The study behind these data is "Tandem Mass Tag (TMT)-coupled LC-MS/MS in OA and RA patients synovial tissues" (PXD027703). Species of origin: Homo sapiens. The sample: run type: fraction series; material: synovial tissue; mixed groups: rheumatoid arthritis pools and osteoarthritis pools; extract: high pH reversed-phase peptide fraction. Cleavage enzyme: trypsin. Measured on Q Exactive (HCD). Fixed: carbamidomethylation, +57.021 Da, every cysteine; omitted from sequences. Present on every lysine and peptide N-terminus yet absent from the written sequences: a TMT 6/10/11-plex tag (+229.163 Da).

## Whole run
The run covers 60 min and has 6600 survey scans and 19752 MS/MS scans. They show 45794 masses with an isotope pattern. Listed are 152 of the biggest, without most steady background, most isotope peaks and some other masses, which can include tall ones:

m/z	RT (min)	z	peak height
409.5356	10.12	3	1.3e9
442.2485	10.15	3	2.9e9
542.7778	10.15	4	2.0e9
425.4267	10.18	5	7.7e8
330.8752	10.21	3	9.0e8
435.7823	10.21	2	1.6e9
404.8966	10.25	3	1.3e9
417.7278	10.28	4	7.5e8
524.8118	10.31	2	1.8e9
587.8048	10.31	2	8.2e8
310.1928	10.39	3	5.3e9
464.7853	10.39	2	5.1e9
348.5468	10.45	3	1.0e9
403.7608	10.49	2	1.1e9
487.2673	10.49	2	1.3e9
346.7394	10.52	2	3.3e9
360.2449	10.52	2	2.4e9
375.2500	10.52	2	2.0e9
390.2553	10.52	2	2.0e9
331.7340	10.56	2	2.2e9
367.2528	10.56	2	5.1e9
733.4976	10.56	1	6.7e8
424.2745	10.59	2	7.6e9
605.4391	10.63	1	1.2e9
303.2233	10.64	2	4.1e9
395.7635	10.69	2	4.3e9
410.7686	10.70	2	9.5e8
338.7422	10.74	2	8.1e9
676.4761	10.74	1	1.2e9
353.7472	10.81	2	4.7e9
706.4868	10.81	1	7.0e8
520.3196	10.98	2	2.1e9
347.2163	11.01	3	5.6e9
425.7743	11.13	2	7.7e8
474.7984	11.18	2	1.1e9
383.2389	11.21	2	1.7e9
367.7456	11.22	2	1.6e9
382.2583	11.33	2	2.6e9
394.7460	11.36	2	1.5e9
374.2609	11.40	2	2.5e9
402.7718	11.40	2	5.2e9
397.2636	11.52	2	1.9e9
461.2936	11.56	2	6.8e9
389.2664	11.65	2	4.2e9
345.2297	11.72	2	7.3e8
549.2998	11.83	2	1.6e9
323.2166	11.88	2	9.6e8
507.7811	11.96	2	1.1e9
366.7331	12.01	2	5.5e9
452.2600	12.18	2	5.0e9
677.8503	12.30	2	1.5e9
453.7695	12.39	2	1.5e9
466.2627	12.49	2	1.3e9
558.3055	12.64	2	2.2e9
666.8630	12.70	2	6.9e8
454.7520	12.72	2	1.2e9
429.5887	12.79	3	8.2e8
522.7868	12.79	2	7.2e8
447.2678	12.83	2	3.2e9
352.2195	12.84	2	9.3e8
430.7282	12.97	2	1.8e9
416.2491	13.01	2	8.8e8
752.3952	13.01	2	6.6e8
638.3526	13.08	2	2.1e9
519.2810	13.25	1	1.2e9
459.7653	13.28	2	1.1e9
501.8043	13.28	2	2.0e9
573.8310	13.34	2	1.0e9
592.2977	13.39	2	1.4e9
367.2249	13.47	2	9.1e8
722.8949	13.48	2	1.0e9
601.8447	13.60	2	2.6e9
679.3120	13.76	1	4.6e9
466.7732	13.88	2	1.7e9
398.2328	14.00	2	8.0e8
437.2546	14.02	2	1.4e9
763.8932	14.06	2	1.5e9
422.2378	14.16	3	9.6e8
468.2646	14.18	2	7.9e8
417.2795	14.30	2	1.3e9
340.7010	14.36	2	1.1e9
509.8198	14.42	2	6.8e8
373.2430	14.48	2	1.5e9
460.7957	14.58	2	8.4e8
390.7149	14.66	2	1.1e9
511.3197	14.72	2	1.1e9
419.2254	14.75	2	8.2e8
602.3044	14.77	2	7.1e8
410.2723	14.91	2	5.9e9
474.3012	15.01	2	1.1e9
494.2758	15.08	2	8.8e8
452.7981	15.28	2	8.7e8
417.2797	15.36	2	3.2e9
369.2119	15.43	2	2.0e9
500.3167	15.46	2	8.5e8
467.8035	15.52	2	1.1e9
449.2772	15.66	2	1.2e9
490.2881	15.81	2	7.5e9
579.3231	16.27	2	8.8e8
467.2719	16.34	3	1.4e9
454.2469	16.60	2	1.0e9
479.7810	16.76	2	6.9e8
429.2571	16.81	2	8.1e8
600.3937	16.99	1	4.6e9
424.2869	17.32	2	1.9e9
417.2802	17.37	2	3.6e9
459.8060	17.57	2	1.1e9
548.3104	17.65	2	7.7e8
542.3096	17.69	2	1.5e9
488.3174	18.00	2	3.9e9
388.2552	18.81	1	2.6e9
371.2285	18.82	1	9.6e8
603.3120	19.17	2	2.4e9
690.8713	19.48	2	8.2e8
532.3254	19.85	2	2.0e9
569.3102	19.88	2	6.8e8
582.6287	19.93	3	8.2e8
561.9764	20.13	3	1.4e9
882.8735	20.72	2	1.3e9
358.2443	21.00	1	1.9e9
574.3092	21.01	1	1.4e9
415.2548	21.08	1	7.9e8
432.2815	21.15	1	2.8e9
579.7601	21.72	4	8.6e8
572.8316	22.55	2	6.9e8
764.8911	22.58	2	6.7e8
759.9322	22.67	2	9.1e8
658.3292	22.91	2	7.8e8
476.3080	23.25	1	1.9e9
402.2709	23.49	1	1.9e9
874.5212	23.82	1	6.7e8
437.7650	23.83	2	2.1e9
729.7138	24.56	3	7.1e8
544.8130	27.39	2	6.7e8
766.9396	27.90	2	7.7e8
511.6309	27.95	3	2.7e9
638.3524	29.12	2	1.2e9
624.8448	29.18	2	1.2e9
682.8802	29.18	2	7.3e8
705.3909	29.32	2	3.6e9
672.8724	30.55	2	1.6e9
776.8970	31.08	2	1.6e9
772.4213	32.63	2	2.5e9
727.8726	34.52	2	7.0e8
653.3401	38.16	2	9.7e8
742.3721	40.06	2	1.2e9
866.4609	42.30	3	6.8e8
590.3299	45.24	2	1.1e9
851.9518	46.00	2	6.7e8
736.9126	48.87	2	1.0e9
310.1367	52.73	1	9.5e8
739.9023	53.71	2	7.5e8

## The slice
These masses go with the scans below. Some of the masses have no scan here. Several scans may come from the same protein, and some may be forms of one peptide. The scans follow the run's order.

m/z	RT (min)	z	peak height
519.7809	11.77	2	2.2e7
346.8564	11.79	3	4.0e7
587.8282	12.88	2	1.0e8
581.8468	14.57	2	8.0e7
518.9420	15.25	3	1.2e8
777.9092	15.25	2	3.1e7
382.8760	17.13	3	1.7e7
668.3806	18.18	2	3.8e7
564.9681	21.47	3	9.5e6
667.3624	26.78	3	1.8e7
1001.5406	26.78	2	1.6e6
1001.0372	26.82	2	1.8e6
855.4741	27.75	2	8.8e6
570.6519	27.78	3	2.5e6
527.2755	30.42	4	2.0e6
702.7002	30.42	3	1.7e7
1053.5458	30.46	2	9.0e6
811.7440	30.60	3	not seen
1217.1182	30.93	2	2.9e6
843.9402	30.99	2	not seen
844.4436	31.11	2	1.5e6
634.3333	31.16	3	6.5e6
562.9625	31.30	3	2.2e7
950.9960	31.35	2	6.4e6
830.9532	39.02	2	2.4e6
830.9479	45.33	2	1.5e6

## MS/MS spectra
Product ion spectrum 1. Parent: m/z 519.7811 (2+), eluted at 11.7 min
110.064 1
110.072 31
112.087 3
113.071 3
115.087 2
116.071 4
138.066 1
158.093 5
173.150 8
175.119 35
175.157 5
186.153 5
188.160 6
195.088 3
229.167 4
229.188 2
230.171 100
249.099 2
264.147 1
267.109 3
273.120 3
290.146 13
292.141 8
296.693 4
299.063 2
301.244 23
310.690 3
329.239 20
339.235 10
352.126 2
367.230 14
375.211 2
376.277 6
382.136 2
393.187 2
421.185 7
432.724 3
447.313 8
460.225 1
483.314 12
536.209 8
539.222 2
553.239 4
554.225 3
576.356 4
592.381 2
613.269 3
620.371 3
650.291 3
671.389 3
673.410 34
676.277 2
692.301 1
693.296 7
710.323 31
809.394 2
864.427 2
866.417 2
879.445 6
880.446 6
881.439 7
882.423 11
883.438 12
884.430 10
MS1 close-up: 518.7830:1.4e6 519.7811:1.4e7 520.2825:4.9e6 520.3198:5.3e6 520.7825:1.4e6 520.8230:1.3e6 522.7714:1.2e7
Sequence: VPGHEDR
Probability: 99%
Close rivals: nothing close
Explained peaks:
mz,ion
230.171,tag ion
175.119,y1
710.323,y6
110.072,imm(H)
301.244,a1
329.239,b1
290.146,y2
483.314,b3
536.209,int(PGHED)
292.141,int(PGH)
693.296,y6-NH3
421.185,int(PGHE)
158.093,y1-NH3
112.087,imm(R-NH3)
432.724,b6^2
613.269,y5
620.371,b4
273.120,y2-NH3
310.690,b4^2
382.136,int(HED)
375.211,b5^2
539.222,y4-NH3
592.381,a4

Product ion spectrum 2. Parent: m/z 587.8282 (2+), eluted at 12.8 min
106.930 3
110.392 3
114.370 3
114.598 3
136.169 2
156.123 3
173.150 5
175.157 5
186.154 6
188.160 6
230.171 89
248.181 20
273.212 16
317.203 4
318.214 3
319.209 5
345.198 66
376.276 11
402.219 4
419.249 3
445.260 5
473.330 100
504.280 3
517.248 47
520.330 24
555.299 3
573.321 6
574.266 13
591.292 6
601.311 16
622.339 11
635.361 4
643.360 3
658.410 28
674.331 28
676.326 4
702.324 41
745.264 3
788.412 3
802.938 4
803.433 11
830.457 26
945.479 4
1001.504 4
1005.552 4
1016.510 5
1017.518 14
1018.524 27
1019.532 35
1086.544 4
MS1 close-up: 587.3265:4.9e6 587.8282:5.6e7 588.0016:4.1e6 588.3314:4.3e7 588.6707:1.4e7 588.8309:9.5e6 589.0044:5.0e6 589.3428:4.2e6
Sequence: N[+0.9840]GDGQPK
Probability: 99%
Close rivals: nothing close
Explained peaks:
mz,ion
473.330,y2
230.171,tag ion
345.198,b1
517.248,b3
702.324,b5
674.331,a5
658.410,y4
830.457,y6
574.266,b4
376.276,y1
317.203,a1
402.219,b2

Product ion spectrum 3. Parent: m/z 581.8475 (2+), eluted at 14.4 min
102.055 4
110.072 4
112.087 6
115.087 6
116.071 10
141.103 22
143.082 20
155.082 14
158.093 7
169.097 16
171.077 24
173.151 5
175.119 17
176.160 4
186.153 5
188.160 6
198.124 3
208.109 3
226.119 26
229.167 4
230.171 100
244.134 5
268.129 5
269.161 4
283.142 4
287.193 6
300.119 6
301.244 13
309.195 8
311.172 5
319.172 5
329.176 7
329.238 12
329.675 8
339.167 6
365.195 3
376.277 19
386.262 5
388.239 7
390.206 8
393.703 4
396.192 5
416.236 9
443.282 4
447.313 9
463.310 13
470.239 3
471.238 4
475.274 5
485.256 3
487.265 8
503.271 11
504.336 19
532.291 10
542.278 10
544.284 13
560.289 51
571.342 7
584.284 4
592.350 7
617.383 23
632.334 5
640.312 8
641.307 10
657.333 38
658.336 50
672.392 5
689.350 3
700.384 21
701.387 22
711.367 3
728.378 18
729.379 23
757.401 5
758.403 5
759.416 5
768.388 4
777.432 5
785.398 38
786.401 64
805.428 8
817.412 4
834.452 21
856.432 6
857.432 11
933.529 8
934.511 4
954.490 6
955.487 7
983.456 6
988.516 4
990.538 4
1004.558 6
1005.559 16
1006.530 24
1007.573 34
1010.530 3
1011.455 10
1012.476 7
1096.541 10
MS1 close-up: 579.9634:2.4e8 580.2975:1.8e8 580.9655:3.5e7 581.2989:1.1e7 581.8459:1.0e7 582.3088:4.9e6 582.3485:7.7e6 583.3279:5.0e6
Sequence: VGGQESK
Probability: 90%
Close rivals: nothing close
Explained peaks:
mz,ion
230.171,tag ion
700.384,b5
834.452,y6
376.277,y1
463.310,y2
301.244,a1
329.238,b1
571.342,b4
592.350,y3
759.416,y5-H2O
386.262,b2
672.392,a5
777.432,y5
102.055,imm(E)
443.282,b3

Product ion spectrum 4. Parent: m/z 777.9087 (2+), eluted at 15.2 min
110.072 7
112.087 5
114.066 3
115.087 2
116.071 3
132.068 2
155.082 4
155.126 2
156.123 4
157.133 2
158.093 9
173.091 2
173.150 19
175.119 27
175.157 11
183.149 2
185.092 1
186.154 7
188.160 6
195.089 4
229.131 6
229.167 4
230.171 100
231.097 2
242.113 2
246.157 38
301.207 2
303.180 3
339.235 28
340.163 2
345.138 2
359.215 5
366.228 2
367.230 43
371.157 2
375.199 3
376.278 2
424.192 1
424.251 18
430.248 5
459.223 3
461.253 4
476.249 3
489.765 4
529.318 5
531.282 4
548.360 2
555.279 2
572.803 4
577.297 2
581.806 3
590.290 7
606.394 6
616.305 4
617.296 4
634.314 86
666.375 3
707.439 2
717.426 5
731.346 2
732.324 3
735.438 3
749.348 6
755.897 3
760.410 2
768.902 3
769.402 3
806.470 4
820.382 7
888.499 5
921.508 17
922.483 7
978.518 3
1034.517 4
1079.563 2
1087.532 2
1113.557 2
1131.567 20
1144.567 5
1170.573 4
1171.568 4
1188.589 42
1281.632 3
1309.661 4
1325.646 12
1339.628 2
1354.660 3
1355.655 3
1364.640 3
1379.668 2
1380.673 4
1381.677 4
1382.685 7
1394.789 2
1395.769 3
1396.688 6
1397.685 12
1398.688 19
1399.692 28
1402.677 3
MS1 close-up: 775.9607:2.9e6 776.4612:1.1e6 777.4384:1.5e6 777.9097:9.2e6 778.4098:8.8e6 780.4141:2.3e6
Sequence: HGPLTADGTTEAR
Probability: 99%
Close rivals: nothing close
Explained peaks:
mz,ion
230.171,tag ion
634.314,y6
367.230,b1
1188.589,y12
246.157,y2
339.235,a1
175.119,y1
1131.567,y11
424.251,b2
921.508,b7
158.093,y1-NH3
110.072,imm(H)
820.382,y8
229.131,y2-NH3
749.348,y7
112.087,imm(R-NH3)
717.426,b5-H2O
616.305,y6-H2O
1171.568,y12-NH3
1309.661,b11
806.470,b6
155.082,int(GP)
1170.573,y12-H2O
461.253,b7^2
1034.517,y10
617.296,y6-NH3
489.765,b8^2
531.282,b9-H2O^2
735.438,b5
375.199,y3
581.806,b10-H2O^2
769.402,prec-NH3^2
978.518,b8
459.223,y4-NH3
732.324,y7-NH3
768.902,prec-H2O^2
476.249,y4
1079.563,b9
577.297,y5
707.439,a5
1113.557,y11-H2O
231.097,int(TE)
555.279,int(PLTADG)
173.091,int(TA)
345.138,int(TADG)

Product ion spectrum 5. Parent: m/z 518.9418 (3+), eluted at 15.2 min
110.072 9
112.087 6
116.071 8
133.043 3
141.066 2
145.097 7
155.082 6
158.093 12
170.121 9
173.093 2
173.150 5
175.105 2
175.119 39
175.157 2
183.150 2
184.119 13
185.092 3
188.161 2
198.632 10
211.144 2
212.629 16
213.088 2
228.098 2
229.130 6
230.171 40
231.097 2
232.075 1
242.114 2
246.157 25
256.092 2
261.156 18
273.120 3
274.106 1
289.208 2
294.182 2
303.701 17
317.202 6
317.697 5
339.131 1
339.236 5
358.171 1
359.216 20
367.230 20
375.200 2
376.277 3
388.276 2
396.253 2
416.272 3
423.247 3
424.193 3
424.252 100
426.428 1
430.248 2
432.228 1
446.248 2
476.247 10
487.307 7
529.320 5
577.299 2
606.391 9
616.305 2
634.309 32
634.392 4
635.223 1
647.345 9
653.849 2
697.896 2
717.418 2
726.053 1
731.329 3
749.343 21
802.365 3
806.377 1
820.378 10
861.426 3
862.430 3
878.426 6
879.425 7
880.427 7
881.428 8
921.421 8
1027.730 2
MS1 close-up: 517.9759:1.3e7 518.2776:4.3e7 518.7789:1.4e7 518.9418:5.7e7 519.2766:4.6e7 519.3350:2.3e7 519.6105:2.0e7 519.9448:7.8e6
Same neutral mass as scan 4, in a different charge state and at about the same time. The peaks in common include scan 4's b2, y1, y2, y3, y4, y5, y7 and y8.
Sequence: HGPLTADGTTEAR
Probability: 99%
Close rivals: nothing close
Explained peaks:
mz,ion
424.252,b2
230.171,tag ion
175.119,y1
246.157,y2
749.343,y7
359.216,b5-H2O^2
367.230,b1
261.156,b3^2
212.629,b2^2
184.119,b1^2
158.093,y1-NH3
820.378,y8
476.247,y4
606.391,a4
110.072,imm(H)
921.421,y9
145.097,int(TA-CO)
155.082,int(GP)
112.087,imm(R-NH3)
229.130,y2-NH3
317.697,b4^2
339.236,a1
634.392,b4
802.365,y8-H2O
731.329,y7-H2O
616.305,y6-H2O
577.299,y5
183.150,int(PL-CO)
173.093,int(TA)
717.418,b5-H2O
396.253,a2
256.092,int(DGT-H2O)
231.097,int(TE)
213.088,int(TE-H2O)
211.144,int(PL)
375.200,y3
358.171,y3-NH3
274.106,int(DGT)

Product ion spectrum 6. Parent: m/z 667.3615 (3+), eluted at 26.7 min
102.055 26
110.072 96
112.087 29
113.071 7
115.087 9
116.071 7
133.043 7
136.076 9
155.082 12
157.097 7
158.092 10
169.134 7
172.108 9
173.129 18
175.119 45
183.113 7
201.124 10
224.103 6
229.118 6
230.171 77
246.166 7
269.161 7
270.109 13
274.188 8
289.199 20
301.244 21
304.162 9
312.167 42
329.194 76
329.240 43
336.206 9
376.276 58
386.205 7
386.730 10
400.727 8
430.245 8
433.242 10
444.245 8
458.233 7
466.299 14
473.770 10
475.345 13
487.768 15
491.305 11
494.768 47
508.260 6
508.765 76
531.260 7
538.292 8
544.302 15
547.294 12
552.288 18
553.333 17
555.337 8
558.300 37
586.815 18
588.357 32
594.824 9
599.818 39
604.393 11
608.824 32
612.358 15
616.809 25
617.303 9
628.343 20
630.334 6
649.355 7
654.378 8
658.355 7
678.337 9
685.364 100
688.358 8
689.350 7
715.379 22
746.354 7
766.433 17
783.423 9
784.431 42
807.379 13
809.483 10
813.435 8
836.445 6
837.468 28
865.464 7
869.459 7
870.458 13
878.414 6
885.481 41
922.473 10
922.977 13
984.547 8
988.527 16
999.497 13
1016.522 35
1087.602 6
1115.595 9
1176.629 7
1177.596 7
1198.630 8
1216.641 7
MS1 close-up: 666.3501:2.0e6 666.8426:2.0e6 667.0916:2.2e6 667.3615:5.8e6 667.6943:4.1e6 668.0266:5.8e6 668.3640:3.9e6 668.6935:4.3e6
Sequence: VRGEESEVTVGGLEPGR
Probability: 99%
Close rivals: nothing close
Explained peaks:
mz,ion
685.364,y7
230.171,tag ion
508.765,b7^2
329.194,y3
175.119,y1
329.240,b1
312.167,y3-NH3
784.431,y8
885.481,y9
599.818,b9-H2O^2
558.300,b8^2
1016.522,b7
608.824,b9^2
112.087,imm(R-NH3)
102.055,imm(E)
715.379,b12^2
301.244,a1
628.343,y6
173.129,int(VT-CO)
988.527,a7
999.497,b7-NH3
870.458,b6-NH3
155.082,int(PG)
201.124,int(VT)
158.092,y1-NH3
783.423,b5-NH3
336.206,b4^2
1115.595,b8
1198.630,b9-H2O
984.547,y10
654.378,b4-NH3
444.245,b6^2
400.727,b5^2
1216.641,b9
458.233,y4
157.097,int(VG)
658.355,b10^2
183.113,int(VT-H2O)
649.355,b10-H2O^2
229.118,int(EV)
836.445,b14^2
1087.602,a8

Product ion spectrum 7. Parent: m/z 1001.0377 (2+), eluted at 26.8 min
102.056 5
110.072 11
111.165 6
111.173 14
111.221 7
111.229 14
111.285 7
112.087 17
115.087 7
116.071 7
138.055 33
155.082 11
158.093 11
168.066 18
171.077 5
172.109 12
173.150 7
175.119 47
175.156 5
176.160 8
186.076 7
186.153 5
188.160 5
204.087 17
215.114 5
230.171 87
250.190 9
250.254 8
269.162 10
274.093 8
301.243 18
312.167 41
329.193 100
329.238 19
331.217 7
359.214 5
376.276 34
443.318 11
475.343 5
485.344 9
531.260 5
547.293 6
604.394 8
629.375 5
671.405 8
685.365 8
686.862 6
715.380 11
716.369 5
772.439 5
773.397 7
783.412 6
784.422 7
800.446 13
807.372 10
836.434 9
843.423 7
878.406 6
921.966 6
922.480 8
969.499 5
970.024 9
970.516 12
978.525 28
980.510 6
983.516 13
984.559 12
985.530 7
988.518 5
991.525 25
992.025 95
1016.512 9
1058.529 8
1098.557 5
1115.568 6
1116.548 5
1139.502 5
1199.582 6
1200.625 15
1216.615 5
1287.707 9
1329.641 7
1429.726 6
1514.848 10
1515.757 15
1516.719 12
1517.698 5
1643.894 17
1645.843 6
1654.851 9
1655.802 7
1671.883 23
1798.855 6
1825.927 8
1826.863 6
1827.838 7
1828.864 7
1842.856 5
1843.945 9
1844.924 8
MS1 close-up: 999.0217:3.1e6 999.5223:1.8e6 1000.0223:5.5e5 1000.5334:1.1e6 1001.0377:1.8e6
Sequence: VRGEESEVTVGGLEPGR at M+1
Probability: 99%
Close rivals: nothing close
Explained peaks:
mz,ion
329.193,y3
992.025,prec-NH3^2
230.171,tag ion
175.119,y1
312.167,y3-NH3
991.525,prec-H2O^2
1671.883,b14
329.238,b1
301.243,a1
112.087,imm(R-NH3)
1515.757,y15
1200.625,y12
800.446,b5
984.559,y10
158.093,y1-NH3
715.380,b12^2
155.082,int(PG)
485.344,b2
1016.512,b7
836.434,b14^2
1654.851,b14-NH3
685.365,y7
1825.927,b16
671.405,b4
784.422,y8
1329.641,y13
1429.726,b12
1115.568,b8
783.412,b5-NH3
686.862,b11^2
215.114,y2-NH3
102.056,imm(E)
1216.615,b9
1098.557,b8-NH3

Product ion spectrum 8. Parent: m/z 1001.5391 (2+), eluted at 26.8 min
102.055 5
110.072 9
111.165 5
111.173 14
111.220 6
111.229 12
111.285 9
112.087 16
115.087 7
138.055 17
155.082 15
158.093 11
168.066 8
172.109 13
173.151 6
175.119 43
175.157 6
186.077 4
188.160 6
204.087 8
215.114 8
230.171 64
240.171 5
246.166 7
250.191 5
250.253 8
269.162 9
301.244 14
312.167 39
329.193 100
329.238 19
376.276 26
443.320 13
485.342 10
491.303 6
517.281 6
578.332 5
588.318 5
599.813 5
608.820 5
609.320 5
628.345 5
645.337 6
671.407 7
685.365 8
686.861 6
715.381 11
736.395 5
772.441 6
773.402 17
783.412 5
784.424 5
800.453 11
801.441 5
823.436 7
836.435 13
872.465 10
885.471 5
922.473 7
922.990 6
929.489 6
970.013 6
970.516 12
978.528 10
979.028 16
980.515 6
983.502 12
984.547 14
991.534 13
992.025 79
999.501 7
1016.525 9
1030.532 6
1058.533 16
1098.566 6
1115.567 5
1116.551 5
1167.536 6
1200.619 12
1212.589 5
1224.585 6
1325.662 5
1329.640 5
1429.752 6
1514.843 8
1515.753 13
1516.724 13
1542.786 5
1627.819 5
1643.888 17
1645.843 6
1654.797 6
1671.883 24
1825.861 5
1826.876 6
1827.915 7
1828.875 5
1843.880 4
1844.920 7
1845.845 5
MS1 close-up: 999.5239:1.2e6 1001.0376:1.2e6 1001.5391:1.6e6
Sequence: VRGEESEVTVGGLEPGR at M+2
Probability: 99%
Close rivals: nothing close
Explained peaks:
mz,ion
329.193,y3
992.025,prec-NH3^2
230.171,tag ion
175.119,y1
312.167,y3-NH3
1671.883,b14
329.238,b1
1643.888,a14
112.087,imm(R-NH3)
155.082,int(PG)
984.547,y10
301.244,a1
1515.753,y15
836.435,b14^2
991.534,prec-H2O^2
1200.619,y12
158.093,y1-NH3
715.381,b12^2
800.453,b5
485.342,b2
1016.525,b7
215.114,y2-NH3
685.365,y7
999.501,b7-NH3
671.407,b4
1429.752,b12
1098.566,b8-NH3
1654.797,y16-NH3
686.861,b11^2
609.320,b9^2 13C
784.424,y8
628.345,y6
1329.640,y13
783.412,b5-NH3
608.820,b9^2
1115.567,b8
102.055,imm(E)
599.813,b9-H2O^2
885.471,y9

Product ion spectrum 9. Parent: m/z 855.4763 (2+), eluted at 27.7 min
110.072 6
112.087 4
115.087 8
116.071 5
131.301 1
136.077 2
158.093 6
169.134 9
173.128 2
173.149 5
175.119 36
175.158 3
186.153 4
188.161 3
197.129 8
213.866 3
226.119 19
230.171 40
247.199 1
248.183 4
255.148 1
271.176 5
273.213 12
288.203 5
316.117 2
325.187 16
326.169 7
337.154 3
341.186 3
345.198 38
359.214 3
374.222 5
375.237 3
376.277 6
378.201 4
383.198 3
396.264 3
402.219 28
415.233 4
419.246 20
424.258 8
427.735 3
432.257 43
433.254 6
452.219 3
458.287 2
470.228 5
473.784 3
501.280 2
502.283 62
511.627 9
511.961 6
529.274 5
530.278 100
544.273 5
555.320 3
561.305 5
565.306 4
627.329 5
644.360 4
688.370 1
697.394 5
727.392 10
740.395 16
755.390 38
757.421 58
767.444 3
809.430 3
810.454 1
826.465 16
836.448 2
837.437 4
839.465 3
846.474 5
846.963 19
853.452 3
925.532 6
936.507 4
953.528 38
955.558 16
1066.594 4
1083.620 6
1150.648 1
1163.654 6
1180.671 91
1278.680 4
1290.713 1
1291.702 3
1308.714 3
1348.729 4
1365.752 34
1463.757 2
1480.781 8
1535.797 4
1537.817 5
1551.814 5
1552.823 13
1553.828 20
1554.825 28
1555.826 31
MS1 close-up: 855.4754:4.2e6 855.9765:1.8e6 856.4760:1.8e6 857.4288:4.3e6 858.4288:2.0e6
Sequence: DGQPQVVPVEGSLR
Probability: 99%
Close rivals: nothing close
Explained peaks:
mz,ion
530.278,b3
1180.671,y11
502.283,a3
757.421,y7
432.257,y4
230.171,tag ion
953.528,b7
755.390,b5
345.198,b1
175.119,y1
1365.752,y13
402.219,b2
846.963,prec-NH3^2
226.119,int(QP)
955.558,y9
740.395,y7-NH3
325.187,int(PQV)
727.392,a5
169.134,int(VP-CO)
197.129,int(VP)
424.258,int(PQVV)
326.169,int(PVE)
1083.620,y10
158.093,y1-NH3
1163.654,y11-NH3
925.532,a7
374.222,a2
627.329,b4
846.474,prec-H2O^2
561.305,y5
288.203,y2
544.273,y5-NH3
271.176,y2-NH3
470.228,int(PVEGS)
112.087,imm(R-NH3)
837.437,b6-NH3
415.233,y4-NH3
1348.729,y13-NH3
936.507,b7-NH3
1066.594,y10-NH3
1278.680,b10
839.465,y8-NH3
1291.702,y12-NH3
375.237,y3
836.448,b6-H2O
1290.713,y12-H2O

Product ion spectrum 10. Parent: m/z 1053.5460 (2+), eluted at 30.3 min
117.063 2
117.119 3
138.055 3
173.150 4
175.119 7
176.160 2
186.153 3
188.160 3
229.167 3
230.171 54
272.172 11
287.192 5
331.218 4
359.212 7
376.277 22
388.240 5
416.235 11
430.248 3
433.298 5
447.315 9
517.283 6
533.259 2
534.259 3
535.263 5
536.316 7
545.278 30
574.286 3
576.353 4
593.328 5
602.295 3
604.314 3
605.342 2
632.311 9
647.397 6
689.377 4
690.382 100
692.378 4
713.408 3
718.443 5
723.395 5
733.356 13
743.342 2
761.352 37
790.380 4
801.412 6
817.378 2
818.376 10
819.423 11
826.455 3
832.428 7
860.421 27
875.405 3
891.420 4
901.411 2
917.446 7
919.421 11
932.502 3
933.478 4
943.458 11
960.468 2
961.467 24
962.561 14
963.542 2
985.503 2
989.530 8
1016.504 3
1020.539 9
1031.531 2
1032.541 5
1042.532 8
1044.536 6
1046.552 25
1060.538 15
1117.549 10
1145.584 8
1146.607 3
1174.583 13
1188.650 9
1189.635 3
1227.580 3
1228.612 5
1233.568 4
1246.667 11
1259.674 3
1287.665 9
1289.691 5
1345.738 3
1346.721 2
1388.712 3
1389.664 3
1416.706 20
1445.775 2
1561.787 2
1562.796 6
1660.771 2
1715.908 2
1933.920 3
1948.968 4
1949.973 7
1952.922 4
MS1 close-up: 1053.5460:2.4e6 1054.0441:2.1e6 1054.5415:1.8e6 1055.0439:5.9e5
Sequence: GEESEVTVGGLEPGCK
Probability: 99%
Close rivals: nothing close
Explained peaks:
mz,ion
690.382,y4
230.171,tag ion
761.352,b5
545.278,b3
860.421,b6
1046.552,y8
961.467,b7
376.277,y1
1416.706,b12
1060.538,b8
1174.583,b10
733.356,a5
1246.667,y10
416.235,b2
943.458,b7-H2O
819.423,y5
1117.549,b9
1287.665,b11
632.311,b4
1042.532,b8-H2O
989.530,y7
832.428,a6
1044.536,prec-H2O^2
801.412,y5-H2O
517.283,a3
1032.541,a8
593.328,y3
388.240,a2
287.192,b1
933.478,a7
604.314,a4
1345.738,y11
1388.712,a12
1259.674,a11
932.502,y6
743.342,b5-H2O
Apparently also in the isolation window: EADGSETPEPFAAEAK, 2+, precursor 1054.04. Ions: b2 430.248, y2 447.315, y3 576.353, b4 602.295, y4 647.397, b6 818.376, b7 919.421, y9 1188.650, y10 1289.691, y13 1562.796

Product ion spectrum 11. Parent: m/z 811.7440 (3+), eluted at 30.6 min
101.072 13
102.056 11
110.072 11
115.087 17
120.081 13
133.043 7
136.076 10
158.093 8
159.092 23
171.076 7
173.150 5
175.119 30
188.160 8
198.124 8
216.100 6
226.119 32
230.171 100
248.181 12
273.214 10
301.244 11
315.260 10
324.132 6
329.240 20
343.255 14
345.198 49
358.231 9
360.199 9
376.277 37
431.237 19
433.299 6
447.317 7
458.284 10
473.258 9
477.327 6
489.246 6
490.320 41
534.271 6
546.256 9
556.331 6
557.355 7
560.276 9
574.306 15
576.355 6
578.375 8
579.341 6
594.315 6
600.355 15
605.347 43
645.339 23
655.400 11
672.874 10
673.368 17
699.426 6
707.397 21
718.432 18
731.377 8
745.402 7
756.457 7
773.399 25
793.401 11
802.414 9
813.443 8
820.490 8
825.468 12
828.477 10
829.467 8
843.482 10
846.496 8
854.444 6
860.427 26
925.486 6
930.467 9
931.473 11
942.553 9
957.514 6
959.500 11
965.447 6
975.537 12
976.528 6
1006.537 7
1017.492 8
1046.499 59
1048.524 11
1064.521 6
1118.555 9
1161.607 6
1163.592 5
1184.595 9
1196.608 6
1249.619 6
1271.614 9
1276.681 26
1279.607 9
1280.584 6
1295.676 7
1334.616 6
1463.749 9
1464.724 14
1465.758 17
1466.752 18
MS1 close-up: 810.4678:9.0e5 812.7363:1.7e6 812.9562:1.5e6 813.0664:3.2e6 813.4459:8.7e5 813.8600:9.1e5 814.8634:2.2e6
Sequence: VSYQLADGGEPQSVQVDGQAR
Probability: 98%
Close rivals: nothing close
Explained peaks:
mz,ion
230.171,tag ion
175.119,y1
773.399,y7
645.339,y6
707.397,b4
329.240,b1
431.237,y4
101.072,imm(Q)
301.244,a1
959.500,y9
102.056,imm(E)
136.076,imm(Y)
546.256,y5
1184.595,y11
820.490,b5
158.093,y1-NH3
1006.537,b7
1249.619,b10
579.341,b3
854.444,y8-H2O
Apparently also in the isolation window: VVGDVAYDEAK, 2+, precursor 812.46. Ions: y1 376.277, y2 447.317, y3 576.355, b4 600.355, b5 699.426, y6 925.486, y9 1196.608, y10 1295.676

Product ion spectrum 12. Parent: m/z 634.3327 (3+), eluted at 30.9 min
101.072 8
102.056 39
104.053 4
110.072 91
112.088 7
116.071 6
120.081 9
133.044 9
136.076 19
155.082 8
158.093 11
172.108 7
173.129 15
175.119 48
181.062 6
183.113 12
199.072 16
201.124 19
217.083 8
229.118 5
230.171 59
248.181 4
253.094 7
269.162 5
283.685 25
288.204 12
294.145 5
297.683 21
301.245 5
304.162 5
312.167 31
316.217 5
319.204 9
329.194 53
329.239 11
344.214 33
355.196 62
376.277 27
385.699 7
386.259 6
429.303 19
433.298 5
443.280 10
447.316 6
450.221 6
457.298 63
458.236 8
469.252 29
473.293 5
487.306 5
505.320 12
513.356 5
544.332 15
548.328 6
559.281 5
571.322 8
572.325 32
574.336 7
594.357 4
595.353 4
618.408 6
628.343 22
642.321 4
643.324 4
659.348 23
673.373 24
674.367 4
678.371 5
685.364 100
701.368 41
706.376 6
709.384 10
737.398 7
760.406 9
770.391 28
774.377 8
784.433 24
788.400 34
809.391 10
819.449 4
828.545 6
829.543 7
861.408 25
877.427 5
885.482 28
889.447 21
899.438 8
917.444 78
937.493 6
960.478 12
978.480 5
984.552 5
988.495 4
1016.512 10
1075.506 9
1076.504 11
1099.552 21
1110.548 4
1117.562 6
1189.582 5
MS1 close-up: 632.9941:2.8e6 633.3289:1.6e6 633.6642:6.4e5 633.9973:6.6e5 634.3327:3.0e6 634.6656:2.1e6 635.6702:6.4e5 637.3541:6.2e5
Sequence: VGGEESEVTVGGLEPGR
Probability: 99%
Close rivals: nothing close
Explained peaks:
mz,ion
685.364,y7
917.444,b7
230.171,tag ion
329.194,y3
175.119,y1
701.368,b5
102.056,imm(E)
788.400,b6
572.325,b4
312.167,y3-NH3
885.482,y9
770.391,b6-H2O
673.373,a5
784.433,y8
628.343,y6
1099.552,b9-H2O
889.447,a7
544.332,a4
329.239,b1
158.093,y1-NH3
1016.512,b8
443.280,b3
760.406,a6
458.236,y4
899.438,b7-H2O
571.322,y5
112.088,imm(R-NH3)
386.259,b2
1117.562,b9
984.552,y10
301.245,a1
Apparently also in the isolation window: NLHDLDVSDNQLER, 3+, precursor 632.99. Ions: y2 304.162, b2 457.298, b3 594.357, y5 659.348, b4 709.384, y6 774.377, y7 861.408, b6 937.493, y8 960.478, y9 1075.506

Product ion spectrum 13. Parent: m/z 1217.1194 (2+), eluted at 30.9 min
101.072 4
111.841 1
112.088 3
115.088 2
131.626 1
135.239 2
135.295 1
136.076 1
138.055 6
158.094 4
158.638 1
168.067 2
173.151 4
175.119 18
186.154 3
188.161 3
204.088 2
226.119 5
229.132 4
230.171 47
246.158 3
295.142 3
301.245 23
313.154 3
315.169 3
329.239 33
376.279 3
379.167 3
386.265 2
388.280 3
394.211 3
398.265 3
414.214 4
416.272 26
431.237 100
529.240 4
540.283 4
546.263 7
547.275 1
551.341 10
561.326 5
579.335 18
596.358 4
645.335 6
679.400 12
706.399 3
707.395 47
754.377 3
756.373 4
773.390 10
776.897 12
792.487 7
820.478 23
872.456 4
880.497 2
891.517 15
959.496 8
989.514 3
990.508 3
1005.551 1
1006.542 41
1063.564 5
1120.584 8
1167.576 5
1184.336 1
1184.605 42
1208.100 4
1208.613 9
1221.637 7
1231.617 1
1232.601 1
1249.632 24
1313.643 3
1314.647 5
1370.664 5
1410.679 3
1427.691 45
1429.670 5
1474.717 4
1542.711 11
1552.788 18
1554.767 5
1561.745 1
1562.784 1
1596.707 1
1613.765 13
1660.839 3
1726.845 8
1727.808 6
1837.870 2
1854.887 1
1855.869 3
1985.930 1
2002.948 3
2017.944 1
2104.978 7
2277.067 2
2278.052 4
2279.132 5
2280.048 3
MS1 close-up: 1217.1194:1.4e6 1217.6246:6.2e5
Same neutral mass as scan 11, in a different charge state and at about the same time. The peaks in common include that scan's b10, y1, y4, y5, y6, y7, y9 and y11.
Sequence: VSYQLADGGEPQSVQVDGQAR
Probability: 99%
Close rivals: nothing close
Explained peaks:
mz,ion
431.237,y4
230.171,tag ion
707.395,b4
1427.691,y14
1184.605,y11
1006.542,b7
329.239,b1
416.272,b2
1249.632,b10
820.478,b5
301.245,a1
579.335,b3
175.119,y1
891.517,b6
1613.765,y16
679.400,a4
1542.711,y15
773.390,y7
551.341,a3
1208.613,prec-NH3^2
959.496,y9
1726.845,y17
1120.584,b9
546.263,y5
1221.637,a10
2104.978,y20
792.487,a5
645.335,y6
1167.576,y11-NH3
1063.564,b8
226.119,int(PQ)
1370.664,y13
561.326,b3-H2O
529.240,y5-NH3
158.094,y1-NH3
540.283,int(PQSVQ)
229.132,y2-NH3
1474.717,b12
101.072,imm(Q)
756.373,y7-NH3
872.456,y8
414.214,y4-NH3
1208.100,prec-H2O^2
398.265,b2-H2O
246.158,y2
990.508,b7-NH3 13C
112.088,imm(R-NH3)
1660.839,b14
1410.679,y14-NH3
388.280,a2
989.514,b7-NH3
1313.643,y12
315.169,int(QSV)
1837.870,y18-NH3
1596.707,y16-NH3
1232.601,b10-NH3
2017.944,y19
1231.617,b10-H2O
1854.887,y18
136.076,imm(Y)

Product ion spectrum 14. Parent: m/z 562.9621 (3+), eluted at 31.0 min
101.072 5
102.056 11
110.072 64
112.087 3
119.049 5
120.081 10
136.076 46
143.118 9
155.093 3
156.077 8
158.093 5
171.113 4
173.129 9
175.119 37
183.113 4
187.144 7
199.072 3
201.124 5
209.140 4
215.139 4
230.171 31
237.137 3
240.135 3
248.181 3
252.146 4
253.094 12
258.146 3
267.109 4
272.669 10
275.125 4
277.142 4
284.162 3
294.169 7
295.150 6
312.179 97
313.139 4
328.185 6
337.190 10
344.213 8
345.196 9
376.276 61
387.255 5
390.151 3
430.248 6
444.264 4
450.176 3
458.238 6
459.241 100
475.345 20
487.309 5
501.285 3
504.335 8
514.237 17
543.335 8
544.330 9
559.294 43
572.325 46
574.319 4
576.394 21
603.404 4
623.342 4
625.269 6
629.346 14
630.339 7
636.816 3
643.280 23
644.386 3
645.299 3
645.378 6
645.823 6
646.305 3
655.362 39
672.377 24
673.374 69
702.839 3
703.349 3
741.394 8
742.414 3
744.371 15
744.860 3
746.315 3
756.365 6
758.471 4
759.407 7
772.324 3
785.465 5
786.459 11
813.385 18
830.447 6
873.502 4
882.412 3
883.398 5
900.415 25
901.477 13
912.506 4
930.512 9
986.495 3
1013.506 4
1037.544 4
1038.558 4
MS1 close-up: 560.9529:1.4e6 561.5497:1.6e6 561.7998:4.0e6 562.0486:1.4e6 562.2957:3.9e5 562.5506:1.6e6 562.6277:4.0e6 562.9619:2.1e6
Sequence: NDITLSGLESDHR at M+1
Probability: 99%
Close rivals: nothing close
Explained peaks:
mz,ion
459.241,b2
312.179,y2
673.374,b4
110.072,imm(H)
572.325,b3
655.362,b4-H2O
175.119,y1
230.171,tag ion
900.415,y8
643.280,y5
813.385,y7
514.237,y4
253.094,int(DH)
102.056,imm(E)
786.459,b5
143.118,int(GL-CO)
930.512,b7
173.129,int(LS-CO)
544.330,a3
344.213,b1
187.144,int(IT-CO)
294.169,y2-H2O
756.365,y6
295.150,y2-NH3
625.269,y5-H2O
645.378,a4
158.093,y1-NH3
883.398,y8-NH3
201.124,int(LS)
215.139,int(IT)
912.506,b7-H2O
183.113,int(LS-H2O)
1013.506,y9
313.139,y5-H2O^2
171.113,int(GL)
882.412,y8-H2O
112.087,imm(R-NH3)
258.146,int(LSG)
240.135,int(LSG-H2O)

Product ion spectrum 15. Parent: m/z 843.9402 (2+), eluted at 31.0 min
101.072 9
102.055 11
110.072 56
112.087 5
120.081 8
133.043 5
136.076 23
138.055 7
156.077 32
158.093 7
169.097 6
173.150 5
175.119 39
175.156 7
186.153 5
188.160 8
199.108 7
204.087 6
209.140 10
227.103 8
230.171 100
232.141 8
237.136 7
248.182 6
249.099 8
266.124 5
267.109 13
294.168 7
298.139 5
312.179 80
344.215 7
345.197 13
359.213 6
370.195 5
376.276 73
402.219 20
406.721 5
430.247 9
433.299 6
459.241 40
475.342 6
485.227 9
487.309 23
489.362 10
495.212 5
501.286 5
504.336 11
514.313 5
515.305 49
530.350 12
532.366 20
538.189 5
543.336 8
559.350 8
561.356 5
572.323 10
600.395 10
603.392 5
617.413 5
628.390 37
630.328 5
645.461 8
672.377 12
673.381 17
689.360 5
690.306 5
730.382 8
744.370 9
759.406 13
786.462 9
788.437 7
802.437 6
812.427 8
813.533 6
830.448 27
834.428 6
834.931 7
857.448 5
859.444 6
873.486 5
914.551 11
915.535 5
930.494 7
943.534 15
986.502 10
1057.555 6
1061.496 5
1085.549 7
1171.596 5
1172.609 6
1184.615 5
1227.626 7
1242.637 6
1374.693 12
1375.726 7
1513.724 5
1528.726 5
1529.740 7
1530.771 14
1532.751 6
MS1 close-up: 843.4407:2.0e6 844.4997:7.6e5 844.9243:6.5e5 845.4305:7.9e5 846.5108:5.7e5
Sequence: NDITLSGLESDHR at M+1
Probability: 99%
Close rivals: nothing close
Explained peaks:
mz,ion
230.171,tag ion
312.179,y2
110.072,imm(H)
459.241,b2
175.119,y1
673.381,b4
1374.693,b11
102.055,imm(E)
572.323,b3
786.462,b5
344.215,b1
834.931,prec-NH3^2
1227.626,y11
158.093,y1-NH3
930.494,b7
294.168,y2-H2O
1242.637,b10-NH3
834.428,prec-H2O^2
873.486,b6
112.087,imm(R-NH3)

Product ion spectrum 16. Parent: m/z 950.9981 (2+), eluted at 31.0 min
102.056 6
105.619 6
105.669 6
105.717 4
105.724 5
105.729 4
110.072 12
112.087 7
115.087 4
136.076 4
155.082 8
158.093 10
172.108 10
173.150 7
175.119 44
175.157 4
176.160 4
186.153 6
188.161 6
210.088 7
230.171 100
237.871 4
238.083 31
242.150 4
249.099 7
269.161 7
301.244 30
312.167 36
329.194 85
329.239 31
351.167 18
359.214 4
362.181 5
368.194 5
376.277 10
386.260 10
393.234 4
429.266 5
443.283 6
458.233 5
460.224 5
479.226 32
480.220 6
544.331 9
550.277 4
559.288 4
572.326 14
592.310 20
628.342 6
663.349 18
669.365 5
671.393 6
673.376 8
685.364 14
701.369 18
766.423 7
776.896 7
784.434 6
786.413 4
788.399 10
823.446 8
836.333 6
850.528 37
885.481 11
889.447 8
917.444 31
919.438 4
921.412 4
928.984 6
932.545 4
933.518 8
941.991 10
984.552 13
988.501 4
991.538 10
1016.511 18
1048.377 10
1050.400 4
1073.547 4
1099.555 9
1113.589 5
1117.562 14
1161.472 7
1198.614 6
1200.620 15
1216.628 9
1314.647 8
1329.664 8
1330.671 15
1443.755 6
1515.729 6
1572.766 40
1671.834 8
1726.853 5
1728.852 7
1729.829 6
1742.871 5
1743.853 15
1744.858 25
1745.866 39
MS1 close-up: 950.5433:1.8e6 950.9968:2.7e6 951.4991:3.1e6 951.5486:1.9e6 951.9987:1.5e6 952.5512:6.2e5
Same neutral mass as scan 12, at another charge and at about the same time. Recurring here: that scan's y1, y3, y4, y6, y7, y8, y9 and y10.
Sequence: VGGEESEVTVGGLEPGR
Probability: 99%
Close rivals: nothing close
Explained peaks:
mz,ion
230.171,tag ion
329.194,y3
175.119,y1
312.167,y3-NH3
917.444,b7
329.239,b1
301.244,a1
1016.511,b8
701.369,b5
1330.671,b12
1200.620,y12
1117.562,b9
685.364,y7
572.326,b4
984.552,y10
885.481,y9
158.093,y1-NH3
941.991,prec-H2O^2
788.399,b6
386.260,b2
544.331,a4
1099.555,b9-H2O
1216.628,b10
889.447,a7
1329.664,y13
155.082,int(PG)
673.376,a5
766.423,y8-H2O
112.087,imm(R-NH3)
1198.614,b10-H2O
1515.729,y15
443.283,b3
1443.755,b13
628.342,y6
784.434,y8
102.056,imm(E)
1113.589,y11
458.233,y4

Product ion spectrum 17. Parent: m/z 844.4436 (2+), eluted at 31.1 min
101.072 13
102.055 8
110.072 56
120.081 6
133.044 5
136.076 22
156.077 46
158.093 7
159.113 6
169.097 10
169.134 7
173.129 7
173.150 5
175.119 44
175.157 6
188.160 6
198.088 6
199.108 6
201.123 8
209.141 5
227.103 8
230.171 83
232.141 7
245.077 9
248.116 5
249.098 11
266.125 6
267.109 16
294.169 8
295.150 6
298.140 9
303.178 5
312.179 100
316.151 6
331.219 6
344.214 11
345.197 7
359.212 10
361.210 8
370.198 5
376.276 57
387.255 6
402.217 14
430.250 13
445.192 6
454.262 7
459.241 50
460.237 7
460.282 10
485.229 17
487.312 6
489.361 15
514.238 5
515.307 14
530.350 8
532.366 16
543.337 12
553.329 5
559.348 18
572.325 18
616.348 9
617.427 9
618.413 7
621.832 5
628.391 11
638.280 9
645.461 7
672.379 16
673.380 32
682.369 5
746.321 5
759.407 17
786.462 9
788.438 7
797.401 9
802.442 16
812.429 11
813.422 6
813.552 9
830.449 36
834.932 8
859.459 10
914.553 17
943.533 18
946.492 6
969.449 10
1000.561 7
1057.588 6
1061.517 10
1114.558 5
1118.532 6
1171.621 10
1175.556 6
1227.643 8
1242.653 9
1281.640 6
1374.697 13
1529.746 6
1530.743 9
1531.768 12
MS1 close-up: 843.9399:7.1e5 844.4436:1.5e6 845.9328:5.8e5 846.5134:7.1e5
Sequence: NDITLSGLESDHR at M+2
Probability: 99%
Close rivals: nothing close
Explained peaks:
mz,ion
312.179,y2
230.171,tag ion
110.072,imm(H)
459.241,b2
175.119,y1
673.380,b4
572.325,b3
1374.697,b11
344.214,b1
786.462,b5
1242.653,b10-NH3
834.932,prec-NH3^2
294.169,y2-H2O
102.055,imm(E)
1227.643,y11
158.093,y1-NH3
295.150,y2-NH3
445.192,int(LESD)
1114.558,y10
514.238,y4

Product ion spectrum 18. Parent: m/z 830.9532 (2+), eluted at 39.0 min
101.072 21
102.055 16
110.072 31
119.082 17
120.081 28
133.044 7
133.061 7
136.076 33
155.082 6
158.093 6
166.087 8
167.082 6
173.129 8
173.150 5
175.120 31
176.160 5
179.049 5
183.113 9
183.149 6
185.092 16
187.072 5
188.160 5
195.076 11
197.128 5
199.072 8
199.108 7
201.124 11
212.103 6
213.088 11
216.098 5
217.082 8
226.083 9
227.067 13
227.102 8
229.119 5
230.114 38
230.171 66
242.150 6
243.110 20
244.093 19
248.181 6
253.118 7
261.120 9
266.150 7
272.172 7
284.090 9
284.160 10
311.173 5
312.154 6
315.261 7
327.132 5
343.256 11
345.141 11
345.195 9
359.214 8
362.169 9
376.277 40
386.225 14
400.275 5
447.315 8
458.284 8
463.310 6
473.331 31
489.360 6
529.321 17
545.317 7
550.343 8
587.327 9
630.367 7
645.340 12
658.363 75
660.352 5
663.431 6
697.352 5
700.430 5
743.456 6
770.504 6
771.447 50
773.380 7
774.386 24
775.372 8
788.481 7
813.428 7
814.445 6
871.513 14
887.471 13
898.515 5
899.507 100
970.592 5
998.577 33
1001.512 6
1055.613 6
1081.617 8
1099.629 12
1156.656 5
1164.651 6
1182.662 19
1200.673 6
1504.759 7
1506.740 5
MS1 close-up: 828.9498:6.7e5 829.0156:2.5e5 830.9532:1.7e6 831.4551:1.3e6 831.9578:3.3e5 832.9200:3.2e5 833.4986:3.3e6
Sequence: LGEELQVTTVTQN
Probability: 99%
Close rivals: nothing close
Explained peaks:
mz,ion
899.507,b6
658.363,b4
230.171,tag ion
771.447,b5
998.577,b7
101.072,imm(Q)
243.110,y2-H2O
244.093,y2-NH3
1182.662,b9-H2O
529.321,b3
102.055,imm(E)
871.513,a6
1099.629,b8
343.256,b1
345.141,y3-NH3
261.120,y2
362.169,y3
1081.617,b8-H2O
630.367,a4
315.261,a1
133.061,y1
743.456,a5
1200.673,b9
400.275,b2

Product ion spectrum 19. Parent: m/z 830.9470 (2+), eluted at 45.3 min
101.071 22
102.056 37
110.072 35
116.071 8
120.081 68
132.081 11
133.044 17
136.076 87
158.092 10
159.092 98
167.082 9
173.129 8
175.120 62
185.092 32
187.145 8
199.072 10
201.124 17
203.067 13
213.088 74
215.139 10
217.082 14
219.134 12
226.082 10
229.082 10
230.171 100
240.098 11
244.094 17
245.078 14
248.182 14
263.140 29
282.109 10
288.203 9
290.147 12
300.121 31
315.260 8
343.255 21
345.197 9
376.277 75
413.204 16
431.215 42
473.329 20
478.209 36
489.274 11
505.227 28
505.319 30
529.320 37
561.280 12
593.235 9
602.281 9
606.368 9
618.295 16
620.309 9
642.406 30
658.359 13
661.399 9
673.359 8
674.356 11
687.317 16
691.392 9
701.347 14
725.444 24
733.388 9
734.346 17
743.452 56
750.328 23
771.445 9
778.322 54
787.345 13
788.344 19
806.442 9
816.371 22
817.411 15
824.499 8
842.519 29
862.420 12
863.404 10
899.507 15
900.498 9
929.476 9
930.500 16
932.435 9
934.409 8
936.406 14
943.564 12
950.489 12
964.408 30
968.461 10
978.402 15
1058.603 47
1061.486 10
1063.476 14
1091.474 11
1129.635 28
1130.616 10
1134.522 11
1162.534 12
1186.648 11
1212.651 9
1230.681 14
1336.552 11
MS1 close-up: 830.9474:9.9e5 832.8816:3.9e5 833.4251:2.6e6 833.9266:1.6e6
Sequence: LGELTVTDATPDSL
Probability: 99%
Close rivals: nothing close
Explained peaks:
mz,ion
230.171,tag ion
743.452,b5
1058.603,b8
431.215,y4
529.320,b3
102.056,imm(E)
642.406,b4
842.519,b6
1129.635,b9
725.444,b5-H2O
343.255,b1
201.124,y2-H2O
413.204,y4-H2O
1230.681,b10
219.134,y2
943.564,b7
315.260,a1

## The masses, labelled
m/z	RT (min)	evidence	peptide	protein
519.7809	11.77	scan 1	VPGHEDR	TNXB
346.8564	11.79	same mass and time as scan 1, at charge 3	VPGHEDR	TNXB
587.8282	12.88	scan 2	N[+0.9840]GDGQPK	TNXB
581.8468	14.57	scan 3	VGGQESK	TNXB
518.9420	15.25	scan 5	HGPLTADGTTEAR	TNXB
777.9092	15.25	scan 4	HGPLTADGTTEAR	TNXB
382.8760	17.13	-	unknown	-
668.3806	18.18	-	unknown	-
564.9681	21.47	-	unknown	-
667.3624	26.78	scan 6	VRGEESEVTVGGLEPGR	TNXB
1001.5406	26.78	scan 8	VRGEESEVTVGGLEPGR at M+2	TNXB
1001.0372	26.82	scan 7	VRGEESEVTVGGLEPGR at M+1	TNXB
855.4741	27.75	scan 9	DGQPQVVPVEGSLR	TNXB
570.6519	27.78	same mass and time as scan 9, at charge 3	DGQPQVVPVEGSLR	TNXB
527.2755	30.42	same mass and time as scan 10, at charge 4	GEESEVTVGGLEPGCK	TNXB
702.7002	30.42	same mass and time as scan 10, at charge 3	GEESEVTVGGLEPGCK	TNXB
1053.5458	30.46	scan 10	GEESEVTVGGLEPGCK	TNXB
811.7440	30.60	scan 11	VSYQLADGGEPQSVQVDGQAR	TNXB
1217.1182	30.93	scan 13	VSYQLADGGEPQSVQVDGQAR	TNXB
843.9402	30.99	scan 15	NDITLSGLESDHR at M+1	TNXB
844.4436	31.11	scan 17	NDITLSGLESDHR at M+2	TNXB
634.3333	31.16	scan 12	VGGEESEVTVGGLEPGR	TNXB
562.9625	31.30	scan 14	NDITLSGLESDHR at M+1	TNXB
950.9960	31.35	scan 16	VGGEESEVTVGGLEPGR	TNXB
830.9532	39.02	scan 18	LGEELQVTTVTQN	TNXB
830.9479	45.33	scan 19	LGELTVTDATPDSL	TNXB

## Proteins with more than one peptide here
- Scans 1, 2, 3, 4, 5, 6, 7, 8, 9, 10, 11, 12, 13, 14, 15, 16, 17, 18 and 19: 12 peptides of Tenascin-X (TNXB, P22105). These scans cover residues 1750-1762, 1778-1790, 1814-1827, 1932-1944, 1990-2003, 2023-2029, 2141-2157, 2349-2355, 2568-2574, 2782-2798, 3000-3015 and 3788-3808 of its 4244 residues.